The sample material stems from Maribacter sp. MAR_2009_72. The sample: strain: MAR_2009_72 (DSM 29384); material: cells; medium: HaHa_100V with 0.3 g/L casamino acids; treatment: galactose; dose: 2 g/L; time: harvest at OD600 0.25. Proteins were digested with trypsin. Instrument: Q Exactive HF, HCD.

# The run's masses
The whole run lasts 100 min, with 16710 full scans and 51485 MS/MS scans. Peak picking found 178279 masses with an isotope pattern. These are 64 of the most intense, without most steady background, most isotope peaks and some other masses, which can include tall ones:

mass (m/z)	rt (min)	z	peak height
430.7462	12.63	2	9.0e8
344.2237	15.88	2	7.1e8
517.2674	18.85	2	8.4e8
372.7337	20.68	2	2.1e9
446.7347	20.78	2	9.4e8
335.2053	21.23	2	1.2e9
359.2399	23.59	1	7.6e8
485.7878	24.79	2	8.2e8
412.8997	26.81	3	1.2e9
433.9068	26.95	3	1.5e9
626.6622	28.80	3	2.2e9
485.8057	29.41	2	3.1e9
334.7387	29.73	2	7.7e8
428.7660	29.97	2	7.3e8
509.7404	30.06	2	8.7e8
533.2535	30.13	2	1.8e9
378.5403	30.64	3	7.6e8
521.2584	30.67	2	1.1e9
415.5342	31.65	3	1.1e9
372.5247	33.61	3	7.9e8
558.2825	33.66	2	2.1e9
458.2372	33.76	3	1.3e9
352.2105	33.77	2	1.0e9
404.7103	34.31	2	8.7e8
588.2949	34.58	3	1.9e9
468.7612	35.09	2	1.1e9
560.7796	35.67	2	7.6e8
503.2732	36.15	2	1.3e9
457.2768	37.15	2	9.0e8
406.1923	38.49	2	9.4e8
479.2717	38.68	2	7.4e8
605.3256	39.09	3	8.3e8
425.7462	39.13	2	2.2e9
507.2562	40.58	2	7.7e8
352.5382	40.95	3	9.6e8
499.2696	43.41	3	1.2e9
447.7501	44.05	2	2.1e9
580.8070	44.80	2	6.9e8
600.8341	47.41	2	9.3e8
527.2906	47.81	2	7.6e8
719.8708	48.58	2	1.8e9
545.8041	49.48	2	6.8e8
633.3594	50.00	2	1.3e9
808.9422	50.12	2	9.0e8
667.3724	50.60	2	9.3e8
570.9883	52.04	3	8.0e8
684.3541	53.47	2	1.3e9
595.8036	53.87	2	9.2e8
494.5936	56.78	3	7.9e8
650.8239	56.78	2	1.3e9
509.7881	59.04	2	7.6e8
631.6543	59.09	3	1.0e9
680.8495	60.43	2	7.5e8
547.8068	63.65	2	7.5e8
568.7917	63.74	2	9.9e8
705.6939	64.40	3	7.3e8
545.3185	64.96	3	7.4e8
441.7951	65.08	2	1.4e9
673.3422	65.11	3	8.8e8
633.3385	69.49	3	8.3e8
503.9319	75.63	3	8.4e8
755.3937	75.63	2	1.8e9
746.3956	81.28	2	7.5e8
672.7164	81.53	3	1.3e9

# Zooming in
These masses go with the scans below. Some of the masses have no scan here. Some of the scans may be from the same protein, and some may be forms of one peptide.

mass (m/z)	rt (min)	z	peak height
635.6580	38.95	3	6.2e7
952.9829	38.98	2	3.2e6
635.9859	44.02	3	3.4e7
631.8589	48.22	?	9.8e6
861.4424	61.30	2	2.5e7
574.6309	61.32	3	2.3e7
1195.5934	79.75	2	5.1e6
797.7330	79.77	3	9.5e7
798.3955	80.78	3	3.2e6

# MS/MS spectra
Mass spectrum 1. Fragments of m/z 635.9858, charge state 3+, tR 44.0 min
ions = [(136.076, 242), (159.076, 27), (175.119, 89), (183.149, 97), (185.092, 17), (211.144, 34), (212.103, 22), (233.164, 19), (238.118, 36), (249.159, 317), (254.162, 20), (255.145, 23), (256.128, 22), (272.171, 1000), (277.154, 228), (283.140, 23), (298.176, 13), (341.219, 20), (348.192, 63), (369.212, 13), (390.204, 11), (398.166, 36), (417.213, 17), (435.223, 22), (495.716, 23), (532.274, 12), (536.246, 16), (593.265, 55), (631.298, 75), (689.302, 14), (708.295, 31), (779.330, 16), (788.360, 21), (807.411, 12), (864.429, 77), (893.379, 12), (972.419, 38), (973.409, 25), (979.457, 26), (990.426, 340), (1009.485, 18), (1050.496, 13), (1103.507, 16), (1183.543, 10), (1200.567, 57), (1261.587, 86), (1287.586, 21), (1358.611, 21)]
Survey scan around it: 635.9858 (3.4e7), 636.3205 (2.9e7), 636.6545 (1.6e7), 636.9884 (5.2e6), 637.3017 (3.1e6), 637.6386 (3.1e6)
Best match: YLASPIPNAN[Deamidated]GPHVSDPR
Match probability: 0.99
Other possibilities: n/a
Matched peaks:
| m/z | ion |
|---|---|
| 136.076 | imm. Y |
| 159.076 | internal-AS |
| 175.119 | y1 |
| 183.149 | internal-PI-CO |
| 185.092 | internal-SP |
| 211.144 | internal-PI |
| 212.103 | internal-PN |
| 238.118 | internal-ASP-H2O |
| 249.159 | a2 |
| 254.162 | y2-H2O |
| 255.145 | y2-NH3 |
| 256.128 | internal-ASP |
| 272.171 | y2 |
| 277.154 | b2 |
| 283.140 | internal-PNA |
| 298.176 | internal-SPI |
| 348.192 | b3 |
| 369.212 | internal-LASP |
| 398.166 | internal-PNAN[Deamidated] |
| 417.213 | b4-H2O |
| 435.223 | b4 |
| 532.274 | b5 |
| 536.246 | internal-PHVSD |
| 631.298 | y12++ |
| 807.411 | y7 |
| 864.429 | y8 |
| 979.457 | y9 |
| 1050.496 | y10 |
| 1261.587 | y12 |

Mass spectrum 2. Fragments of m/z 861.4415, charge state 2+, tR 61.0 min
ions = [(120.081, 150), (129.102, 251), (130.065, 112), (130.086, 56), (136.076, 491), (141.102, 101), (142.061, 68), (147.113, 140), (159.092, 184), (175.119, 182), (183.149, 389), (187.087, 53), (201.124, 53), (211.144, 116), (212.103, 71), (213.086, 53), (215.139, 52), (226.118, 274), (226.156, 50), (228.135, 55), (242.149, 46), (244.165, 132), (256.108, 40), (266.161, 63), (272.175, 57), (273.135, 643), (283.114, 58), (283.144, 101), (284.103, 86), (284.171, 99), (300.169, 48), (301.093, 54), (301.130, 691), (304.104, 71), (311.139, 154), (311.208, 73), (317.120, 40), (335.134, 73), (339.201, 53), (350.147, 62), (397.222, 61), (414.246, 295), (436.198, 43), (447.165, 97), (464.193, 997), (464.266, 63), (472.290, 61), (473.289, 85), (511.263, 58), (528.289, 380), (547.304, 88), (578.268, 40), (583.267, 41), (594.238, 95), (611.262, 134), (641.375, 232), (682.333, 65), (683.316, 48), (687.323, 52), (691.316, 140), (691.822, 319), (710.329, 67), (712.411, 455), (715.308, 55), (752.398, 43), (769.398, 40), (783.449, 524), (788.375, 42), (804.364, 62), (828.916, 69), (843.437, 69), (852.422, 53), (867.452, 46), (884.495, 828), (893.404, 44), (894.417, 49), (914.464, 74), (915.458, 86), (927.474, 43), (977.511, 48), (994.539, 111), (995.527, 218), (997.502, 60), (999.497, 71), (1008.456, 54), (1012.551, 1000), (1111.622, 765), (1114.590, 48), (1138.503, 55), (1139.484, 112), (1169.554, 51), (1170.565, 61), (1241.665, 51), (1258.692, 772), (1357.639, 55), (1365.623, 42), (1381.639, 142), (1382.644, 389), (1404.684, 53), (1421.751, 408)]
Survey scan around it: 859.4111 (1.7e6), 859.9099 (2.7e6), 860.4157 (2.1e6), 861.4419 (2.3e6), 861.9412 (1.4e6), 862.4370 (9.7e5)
Best match: NWYFVQTAAINPAAR
Match probability: 0.99
Other possibilities: n/a
Matched peaks:
| m/z | ion |
|---|---|
| 120.081 | imm. F |
| 136.076 | imm. Y |
| 159.092 | imm. W |
| 175.119 | y1 |
| 212.103 | internal-NP |
| 228.135 | internal-VQ |
| 273.135 | a2 |
| 283.144 | internal-YF-CO |
| 284.103 | b2-NH3 |
| 300.169 | y3-NH3 |
| 301.130 | b2 |
| 311.139 | internal-YF |
| 397.222 | y4-NH3 |
| 414.246 | y4 |
| 436.198 | a3 |
| 447.165 | b3-NH3 |
| 464.193 | b3 |
| 511.263 | y5-NH3 |
| 528.289 | y5 |
| 547.304 | y11-H2O++ |
| 583.267 | a4 |
| 594.238 | b4-NH3 |
| 611.262 | b4 |
| 641.375 | y6 |
| 682.333 | a5 |
| 710.329 | b5 |
| 712.411 | y7 |
| 783.449 | y8 |
| 884.495 | y9 |
| 994.539 | y10-H2O |
| 995.527 | y10-NH3 |
| 1012.551 | y10 |
| 1111.622 | y11 |
| 1241.665 | y12-NH3 |
| 1258.692 | y12 |
| 1421.751 | y13 |

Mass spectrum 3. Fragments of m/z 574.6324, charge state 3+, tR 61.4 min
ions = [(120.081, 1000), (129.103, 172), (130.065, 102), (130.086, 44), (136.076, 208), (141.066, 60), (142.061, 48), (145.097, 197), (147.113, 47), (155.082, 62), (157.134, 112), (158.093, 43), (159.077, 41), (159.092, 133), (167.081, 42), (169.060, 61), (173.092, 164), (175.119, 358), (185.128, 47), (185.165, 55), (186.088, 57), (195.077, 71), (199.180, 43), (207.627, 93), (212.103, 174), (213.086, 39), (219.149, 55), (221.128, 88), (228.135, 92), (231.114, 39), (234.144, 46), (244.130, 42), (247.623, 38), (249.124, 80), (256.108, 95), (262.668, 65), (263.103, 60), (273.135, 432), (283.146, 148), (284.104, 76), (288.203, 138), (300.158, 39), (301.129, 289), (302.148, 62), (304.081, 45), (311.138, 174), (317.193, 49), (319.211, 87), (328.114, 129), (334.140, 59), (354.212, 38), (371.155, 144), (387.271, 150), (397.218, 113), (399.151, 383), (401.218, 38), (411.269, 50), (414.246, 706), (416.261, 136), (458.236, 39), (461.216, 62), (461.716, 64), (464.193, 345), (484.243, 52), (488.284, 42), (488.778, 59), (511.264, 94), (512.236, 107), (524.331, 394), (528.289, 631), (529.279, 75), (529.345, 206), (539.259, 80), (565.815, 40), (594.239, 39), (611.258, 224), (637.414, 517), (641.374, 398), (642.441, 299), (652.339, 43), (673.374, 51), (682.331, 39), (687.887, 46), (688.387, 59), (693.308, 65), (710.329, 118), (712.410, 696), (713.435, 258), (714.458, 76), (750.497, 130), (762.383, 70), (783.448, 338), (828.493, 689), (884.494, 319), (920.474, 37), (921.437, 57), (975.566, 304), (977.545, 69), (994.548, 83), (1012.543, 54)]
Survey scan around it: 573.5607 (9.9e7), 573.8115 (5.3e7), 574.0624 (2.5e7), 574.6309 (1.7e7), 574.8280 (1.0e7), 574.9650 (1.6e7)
The same neutral mass as scan 2, in a different charge state and at about the same time. The peaks in common include that scan's b5, y1, y4, y5, y6, y7, y8 and y9.
Best match: NWYFVQTAAINPAAR
Match probability: 0.99
Other possibilities: n/a
Matched peaks:
| m/z | ion |
|---|---|
| 120.081 | imm. F |
| 136.076 | imm. Y |
| 145.097 | internal-TA-CO |
| 155.082 | internal-TA-H2O |
| 157.134 | internal-AI-CO |
| 158.093 | y1-NH3 |
| 159.092 | imm. W |
| 173.092 | internal-TA |
| 175.119 | y1 |
| 185.128 | internal-AI |
| 207.627 | y4++ |
| 212.103 | internal-NP |
| 228.135 | internal-VQ |
| 244.130 | internal-TAA |
| 273.135 | a2 |
| 283.146 | internal-YF-CO |
| 284.104 | b2-NH3 |
| 301.129 | b2 |
| 311.138 | internal-YF |
| 317.193 | y3 |
| 397.218 | y4-NH3 |
| 414.246 | y4 |
| 464.193 | b3 |
| 511.264 | y5-NH3 |
| 528.289 | y5 |
| 594.239 | b4-NH3 |
| 611.258 | b4 |
| 641.374 | y6 |
| 682.331 | a5 |
| 693.308 | b5-NH3 |
| 710.329 | b5 |
| 712.410 | y7 |
| 783.448 | y8 |
| 884.494 | y9 |
| 994.548 | y10-H2O |

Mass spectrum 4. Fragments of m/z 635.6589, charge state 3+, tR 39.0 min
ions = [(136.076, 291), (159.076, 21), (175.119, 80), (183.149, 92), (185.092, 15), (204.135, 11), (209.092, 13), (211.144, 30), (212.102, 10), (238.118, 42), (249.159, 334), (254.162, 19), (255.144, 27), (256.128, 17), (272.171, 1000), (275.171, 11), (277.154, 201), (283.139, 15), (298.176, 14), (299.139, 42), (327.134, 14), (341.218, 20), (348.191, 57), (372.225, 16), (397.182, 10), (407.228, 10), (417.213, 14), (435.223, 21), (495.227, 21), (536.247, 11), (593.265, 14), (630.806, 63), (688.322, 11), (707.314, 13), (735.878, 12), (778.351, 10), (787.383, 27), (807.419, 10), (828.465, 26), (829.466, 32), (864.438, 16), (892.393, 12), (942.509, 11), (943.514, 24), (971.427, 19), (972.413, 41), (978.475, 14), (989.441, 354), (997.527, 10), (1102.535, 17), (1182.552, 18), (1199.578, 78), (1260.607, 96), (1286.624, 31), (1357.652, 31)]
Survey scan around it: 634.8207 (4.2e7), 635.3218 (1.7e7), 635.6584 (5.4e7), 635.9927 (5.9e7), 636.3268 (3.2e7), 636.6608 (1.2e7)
Relative to scan 1, this peptide measures about 0.98 Da lighter. Recurring here: that scan's b2, b3, b4, y1, y2 and y8. Moved by the same mass, divided by the ion's charge: scan 1's y9 to 978.475, y12 to 1260.607, y12++ to 630.806.
Best match: YLASPIPNANGPHVSDPR
Match probability: 0.99
Other possibilities: n/a
Matched peaks:
| m/z | ion |
|---|---|
| 136.076 | imm. Y |
| 159.076 | internal-AS |
| 175.119 | y1 |
| 183.149 | internal-PI-CO |
| 185.092 | internal-SP |
| 211.144 | internal-PI |
| 212.102 | internal-PN |
| 238.118 | internal-ASP-H2O |
| 249.159 | a2 |
| 254.162 | y2-H2O |
| 255.144 | y2-NH3 |
| 256.128 | internal-ASP |
| 272.171 | y2 |
| 277.154 | b2 |
| 283.139 | internal-PNA |
| 298.176 | internal-SPI |
| 348.191 | b3 |
| 397.182 | internal-PNAN |
| 407.228 | a4 |
| 417.213 | b4-H2O |
| 435.223 | b4 |
| 536.247 | internal-PHVSD |
| 630.806 | y12++ |
| 735.878 | y14++ |
| 864.438 | y8 |
| 978.475 | y9 |
| 1260.607 | y12 |

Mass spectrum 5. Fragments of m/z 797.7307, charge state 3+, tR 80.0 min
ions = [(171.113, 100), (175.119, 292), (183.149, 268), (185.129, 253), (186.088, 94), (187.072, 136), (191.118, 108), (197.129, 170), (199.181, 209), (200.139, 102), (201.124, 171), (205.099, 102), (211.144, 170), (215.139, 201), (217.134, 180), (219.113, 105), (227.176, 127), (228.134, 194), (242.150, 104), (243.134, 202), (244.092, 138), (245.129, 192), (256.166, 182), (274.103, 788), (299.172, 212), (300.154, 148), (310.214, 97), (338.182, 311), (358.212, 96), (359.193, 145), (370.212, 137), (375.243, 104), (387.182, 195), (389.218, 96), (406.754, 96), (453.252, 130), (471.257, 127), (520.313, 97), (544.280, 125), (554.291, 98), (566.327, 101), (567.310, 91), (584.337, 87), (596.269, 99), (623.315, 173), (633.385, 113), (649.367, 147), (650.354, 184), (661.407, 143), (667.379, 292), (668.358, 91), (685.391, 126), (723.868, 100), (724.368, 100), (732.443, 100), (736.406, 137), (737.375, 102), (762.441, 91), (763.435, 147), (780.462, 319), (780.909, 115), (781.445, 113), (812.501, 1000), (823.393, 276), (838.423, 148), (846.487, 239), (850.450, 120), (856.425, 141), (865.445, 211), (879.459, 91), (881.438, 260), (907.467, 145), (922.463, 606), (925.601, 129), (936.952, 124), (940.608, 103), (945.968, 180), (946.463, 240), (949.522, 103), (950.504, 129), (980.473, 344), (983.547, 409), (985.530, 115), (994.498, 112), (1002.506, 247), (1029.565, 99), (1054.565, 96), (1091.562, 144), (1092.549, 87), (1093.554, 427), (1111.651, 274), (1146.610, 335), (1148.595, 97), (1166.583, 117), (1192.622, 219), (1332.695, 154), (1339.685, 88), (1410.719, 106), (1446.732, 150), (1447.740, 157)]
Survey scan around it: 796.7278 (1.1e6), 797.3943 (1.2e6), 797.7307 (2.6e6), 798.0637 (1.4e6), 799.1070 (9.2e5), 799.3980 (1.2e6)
Best match: SGEILESDINWYHNVMTLLR via the M+1 peak
Match probability: 0.99
Other possibilities: n/a
Matched peaks:
| m/z | ion |
|---|---|
| 175.119 | y1 |
| 274.103 | b3 |
| 300.154 | internal-GEI |
| 358.212 | y6-NH3++ |
| 723.868 | y11++ |
| 724.368 | y11++ 13C |
| 732.443 | y6 |
| 846.487 | y7 |
| 881.438 | y14++ |
| 936.952 | y15-H2O++ |
| 945.968 | y15++ |
| 946.463 | y15++ 13C |
| 983.547 | y8 |
| 1002.506 | y16++ |
| 1146.610 | y9 |
| 1332.695 | y10 |
| 1446.732 | y11 |
| 1447.740 | y11 13C |

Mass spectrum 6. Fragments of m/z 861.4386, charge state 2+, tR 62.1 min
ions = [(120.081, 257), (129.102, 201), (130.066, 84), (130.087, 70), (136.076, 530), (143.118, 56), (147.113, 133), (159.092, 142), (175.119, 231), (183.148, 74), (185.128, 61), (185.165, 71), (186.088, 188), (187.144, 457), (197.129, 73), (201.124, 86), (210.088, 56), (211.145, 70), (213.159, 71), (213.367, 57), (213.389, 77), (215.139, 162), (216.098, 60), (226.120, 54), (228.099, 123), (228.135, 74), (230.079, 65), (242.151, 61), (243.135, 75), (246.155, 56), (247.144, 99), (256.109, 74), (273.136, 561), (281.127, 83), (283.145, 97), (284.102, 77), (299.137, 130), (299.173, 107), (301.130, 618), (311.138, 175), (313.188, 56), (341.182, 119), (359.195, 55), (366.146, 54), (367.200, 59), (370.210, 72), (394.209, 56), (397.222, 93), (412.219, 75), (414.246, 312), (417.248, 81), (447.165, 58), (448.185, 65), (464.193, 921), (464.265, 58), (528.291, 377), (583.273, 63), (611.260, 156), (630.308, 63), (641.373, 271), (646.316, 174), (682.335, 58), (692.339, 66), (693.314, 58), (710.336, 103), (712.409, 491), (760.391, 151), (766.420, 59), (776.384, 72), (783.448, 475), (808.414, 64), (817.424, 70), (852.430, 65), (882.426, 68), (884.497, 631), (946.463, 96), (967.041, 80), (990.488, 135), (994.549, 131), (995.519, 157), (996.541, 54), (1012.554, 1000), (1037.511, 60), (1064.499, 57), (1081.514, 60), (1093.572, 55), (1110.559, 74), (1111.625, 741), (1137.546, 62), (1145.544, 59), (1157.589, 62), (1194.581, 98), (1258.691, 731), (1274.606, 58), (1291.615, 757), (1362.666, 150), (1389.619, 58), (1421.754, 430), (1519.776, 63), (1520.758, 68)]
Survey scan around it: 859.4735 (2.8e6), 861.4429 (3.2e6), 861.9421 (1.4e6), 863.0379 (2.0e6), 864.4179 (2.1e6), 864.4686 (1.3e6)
The same precursor as scan 2. Shared peaks include scan 2's y6, y7, y8, y9, y10, y11, y12 and y13.
Best match: NWYFVQTAAINPAAR
Match probability: 0.99
Other possibilities: n/a
Matched peaks:
| m/z | ion |
|---|---|
| 120.081 | imm. F |
| 136.076 | imm. Y |
| 159.092 | imm. W |
| 175.119 | y1 |
| 185.128 | internal-AI |
| 228.135 | internal-VQ |
| 246.155 | y2 |
| 247.144 | internal-FV |
| 273.136 | a2 |
| 283.145 | internal-YF-CO |
| 284.102 | b2-NH3 |
| 299.173 | internal-AIN |
| 301.130 | b2 |
| 311.138 | internal-YF |
| 370.210 | internal-AAIN |
| 397.222 | y4-NH3 |
| 414.246 | y4 |
| 447.165 | b3-NH3 |
| 464.193 | b3 |
| 528.291 | y5 |
| 611.260 | b4 |
| 641.373 | y6 |
| 682.335 | a5 |
| 710.336 | b5 |
| 712.409 | y7 |
| 766.420 | y8-NH3 |
| 783.448 | y8 |
| 852.430 | precursor-H2O++ |
| 884.497 | y9 |
| 994.549 | y10-H2O |
| 995.519 | y10-NH3 |
| 1012.554 | y10 |
| 1081.514 | b9 |
| 1111.625 | y11 |
| 1258.691 | y12 |
| 1291.615 | b11-NH3 |
| 1421.754 | y13 |

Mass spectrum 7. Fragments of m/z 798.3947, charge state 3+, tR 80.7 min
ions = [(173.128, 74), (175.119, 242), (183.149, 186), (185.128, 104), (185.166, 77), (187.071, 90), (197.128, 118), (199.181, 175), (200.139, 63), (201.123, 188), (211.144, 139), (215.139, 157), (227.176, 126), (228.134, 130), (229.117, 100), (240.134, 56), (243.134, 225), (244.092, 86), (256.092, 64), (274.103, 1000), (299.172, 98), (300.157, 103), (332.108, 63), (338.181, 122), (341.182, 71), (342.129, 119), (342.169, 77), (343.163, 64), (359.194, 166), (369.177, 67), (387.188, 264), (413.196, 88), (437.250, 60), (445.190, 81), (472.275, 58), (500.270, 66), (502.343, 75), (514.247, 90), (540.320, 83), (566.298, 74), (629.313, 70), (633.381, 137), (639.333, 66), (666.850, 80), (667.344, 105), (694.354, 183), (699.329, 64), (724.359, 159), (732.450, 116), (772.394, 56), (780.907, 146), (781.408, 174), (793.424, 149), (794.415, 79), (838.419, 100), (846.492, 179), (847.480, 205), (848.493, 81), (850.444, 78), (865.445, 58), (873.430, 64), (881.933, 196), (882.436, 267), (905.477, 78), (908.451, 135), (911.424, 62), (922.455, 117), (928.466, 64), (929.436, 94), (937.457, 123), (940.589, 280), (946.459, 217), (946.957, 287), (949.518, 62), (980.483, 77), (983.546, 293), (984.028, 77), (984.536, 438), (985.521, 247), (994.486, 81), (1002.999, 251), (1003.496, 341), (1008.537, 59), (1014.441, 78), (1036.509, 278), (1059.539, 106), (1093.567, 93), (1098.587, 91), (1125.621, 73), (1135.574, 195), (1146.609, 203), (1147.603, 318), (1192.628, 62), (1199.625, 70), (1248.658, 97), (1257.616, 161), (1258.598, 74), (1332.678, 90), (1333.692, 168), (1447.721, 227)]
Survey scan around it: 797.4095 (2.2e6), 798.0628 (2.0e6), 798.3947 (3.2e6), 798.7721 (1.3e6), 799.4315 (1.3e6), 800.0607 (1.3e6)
Best match: SGEILESDIN[Deamidated]WYHNVMTLLR via the M+2 peak
Match probability: 0.85
Other possibilities: SGEILESDINWYHN[Deamidated]VMTLLR via the M+2 peak (0.05)
Matched peaks (top candidate):
| m/z | ion |
|---|---|
| 175.119 | y1 |
| 256.092 | b3-H2O |
| 274.103 | b3 |
| 300.157 | internal-GEI |
| 332.108 | internal-ESD |
| 359.194 | a4 |
| 369.177 | b4-H2O |
| 387.188 | b4 |
| 472.275 | a5 |
| 500.270 | b5 |
| 502.343 | y4 |
| 629.313 | b6 |
| 633.381 | y5 |
| 666.850 | y10++ |
| 724.359 | y11++ |
| 732.450 | y6 |
| 772.394 | y12-NH3++ |
| 780.907 | y12++ |
| 781.408 | y12++ 13C |
| 838.419 | y13++ |
| 846.492 | y7 |
| 873.430 | y14-NH3++ |
| 881.933 | y14++ |
| 882.436 | y14++ 13C |
| 937.457 | y15-H2O++ |
| 946.459 | y15++ |
| 946.957 | y15++ 13C |
| 983.546 | y8 |
| 994.486 | y16-NH3++ |
| 1002.999 | y16++ |
| 1003.496 | y16++ 13C |
| 1059.539 | y17++ |
| 1146.609 | y9 |
| 1147.603 | y9 13C |
| 1332.678 | y10 |
| 1333.692 | y10 13C |
| 1447.721 | y11 |

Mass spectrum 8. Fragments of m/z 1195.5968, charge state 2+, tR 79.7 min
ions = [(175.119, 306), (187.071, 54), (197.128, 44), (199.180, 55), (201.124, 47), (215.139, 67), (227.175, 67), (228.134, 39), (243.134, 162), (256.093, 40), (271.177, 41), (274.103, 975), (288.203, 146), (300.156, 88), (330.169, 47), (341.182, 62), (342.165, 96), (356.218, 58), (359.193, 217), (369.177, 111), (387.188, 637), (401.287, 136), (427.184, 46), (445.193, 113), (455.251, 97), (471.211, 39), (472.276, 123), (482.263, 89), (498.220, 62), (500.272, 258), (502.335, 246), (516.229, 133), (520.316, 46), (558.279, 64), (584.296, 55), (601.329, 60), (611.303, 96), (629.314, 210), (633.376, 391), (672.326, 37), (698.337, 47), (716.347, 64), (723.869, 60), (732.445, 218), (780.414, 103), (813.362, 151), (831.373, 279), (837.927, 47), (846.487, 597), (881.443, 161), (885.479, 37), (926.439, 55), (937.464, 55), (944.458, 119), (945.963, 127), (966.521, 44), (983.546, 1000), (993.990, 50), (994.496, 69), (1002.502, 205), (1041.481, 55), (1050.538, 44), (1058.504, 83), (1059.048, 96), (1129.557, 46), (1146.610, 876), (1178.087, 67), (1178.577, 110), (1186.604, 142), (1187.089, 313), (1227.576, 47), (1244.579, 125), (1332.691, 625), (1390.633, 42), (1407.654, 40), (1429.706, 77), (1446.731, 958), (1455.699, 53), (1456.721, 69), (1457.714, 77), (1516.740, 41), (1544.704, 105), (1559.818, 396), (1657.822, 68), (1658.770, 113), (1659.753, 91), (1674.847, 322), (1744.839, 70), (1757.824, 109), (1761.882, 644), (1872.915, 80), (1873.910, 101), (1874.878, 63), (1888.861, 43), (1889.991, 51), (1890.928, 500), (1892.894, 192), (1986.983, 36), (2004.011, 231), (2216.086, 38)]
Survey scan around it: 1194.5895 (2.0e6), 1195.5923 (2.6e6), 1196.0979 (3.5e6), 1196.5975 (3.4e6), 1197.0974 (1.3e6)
Best match: SGEILESDINWYHNVMTLLR
Match probability: 0.99
Other possibilities: n/a
Matched peaks:
| m/z | ion |
|---|---|
| 175.119 | y1 |
| 187.071 | internal-GE |
| 197.128 | internal-TL-H2O |
| 199.180 | internal-IL-CO |
| 215.139 | internal-TL |
| 227.175 | internal-IL |
| 228.134 | internal-IN |
| 243.134 | internal-EI |
| 256.093 | b3-H2O |
| 271.177 | y2-NH3 |
| 274.103 | b3 |
| 288.203 | y2 |
| 300.156 | internal-GEI |
| 330.169 | internal-LES |
| 356.218 | internal-EIL |
| 359.193 | a4 |
| 369.177 | b4-H2O |
| 387.188 | b4 |
| 401.287 | y3 |
| 445.193 | internal-LESD |
| 472.276 | a5 |
| 482.263 | b5-H2O |
| 500.272 | b5 |
| 502.335 | y4 |
| 611.303 | b6-H2O |
| 629.314 | b6 |
| 633.376 | y5 |
| 698.337 | b7-H2O |
| 716.347 | b7 |
| 723.869 | y11++ |
| 732.445 | y6 |
| 780.414 | y12++ |
| 813.362 | b8-H2O |
| 831.373 | b8 |
| 837.927 | y13++ |
| 846.487 | y7 |
| 881.443 | y14++ |
| 926.439 | b9-H2O |
| 944.458 | b9 |
| 945.963 | y15++ |
| 966.521 | y8-NH3 |
| 983.546 | y8 |
| 993.990 | y16-NH3++ |
| 994.496 | y16-NH3++ 13C |
| 1002.502 | y16++ |
| 1041.481 | b10-NH3 |
| 1050.538 | y17-NH3++ |
| 1058.504 | b10 |
| 1059.048 | y17++ |
| 1146.610 | y9 |
| 1187.089 | precursor-NH3++ |
| 1244.579 | b11 |
| 1332.691 | y10 |
| 1407.654 | b12 |
| 1429.706 | y11-NH3 |
| 1446.731 | y11 |
| 1544.704 | b13 |
| 1559.818 | y12 |
| 1657.822 | y13-NH3 |
| 1674.847 | y13 |
| 1744.839 | y14-NH3 |
| 1757.824 | b15 |
| 1761.882 | y14 |
| 1872.915 | y15-H2O |
| 1873.910 | y15-H2O 13C |
| 1888.861 | b16 |
| 1890.928 | y15 |
| 1986.983 | y16-NH3 |
| 2004.011 | y16 |
| 2216.086 | b19 |

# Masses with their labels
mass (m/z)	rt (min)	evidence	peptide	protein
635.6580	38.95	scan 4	YLASPIPNANGPHVSDPR	Zinc-dependent metalloprotease (A0A1H4JPF0)
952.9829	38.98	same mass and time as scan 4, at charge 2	YLASPIPNANGPHVSDPR	Zinc-dependent metalloprotease (A0A1H4JPF0)
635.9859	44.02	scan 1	YLASPIPNAN[Deamidated]GPHVSDPR	Zinc-dependent metalloprotease (A0A1H4JPF0)
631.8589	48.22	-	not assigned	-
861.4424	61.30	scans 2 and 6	NWYFVQTAAINPAAR	Zinc-dependent metalloprotease (A0A1H4JPF0)
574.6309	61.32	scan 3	NWYFVQTAAINPAAR	Zinc-dependent metalloprotease (A0A1H4JPF0)
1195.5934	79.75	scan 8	SGEILESDINWYHNVMTLLR	Zinc-dependent metalloprotease (A0A1H4JPF0)
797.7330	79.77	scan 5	SGEILESDINWYHNVMTLLR via the M+1 peak	Zinc-dependent metalloprotease (A0A1H4JPF0)
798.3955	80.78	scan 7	SGEILESDIN[Deamidated]WYHNVMTLLR via the M+2 peak	Zinc-dependent metalloprotease (A0A1H4JPF0)

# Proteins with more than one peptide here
- Scans 1, 2, 3, 4, 5, 6, 7 and 8: 3 peptides of Zinc-dependent metalloprotease (SAMN05192540_0497, A0A1H4JPF0, Maribacter dokdonensis). These scans cover residues 372-424 of its 829 residues.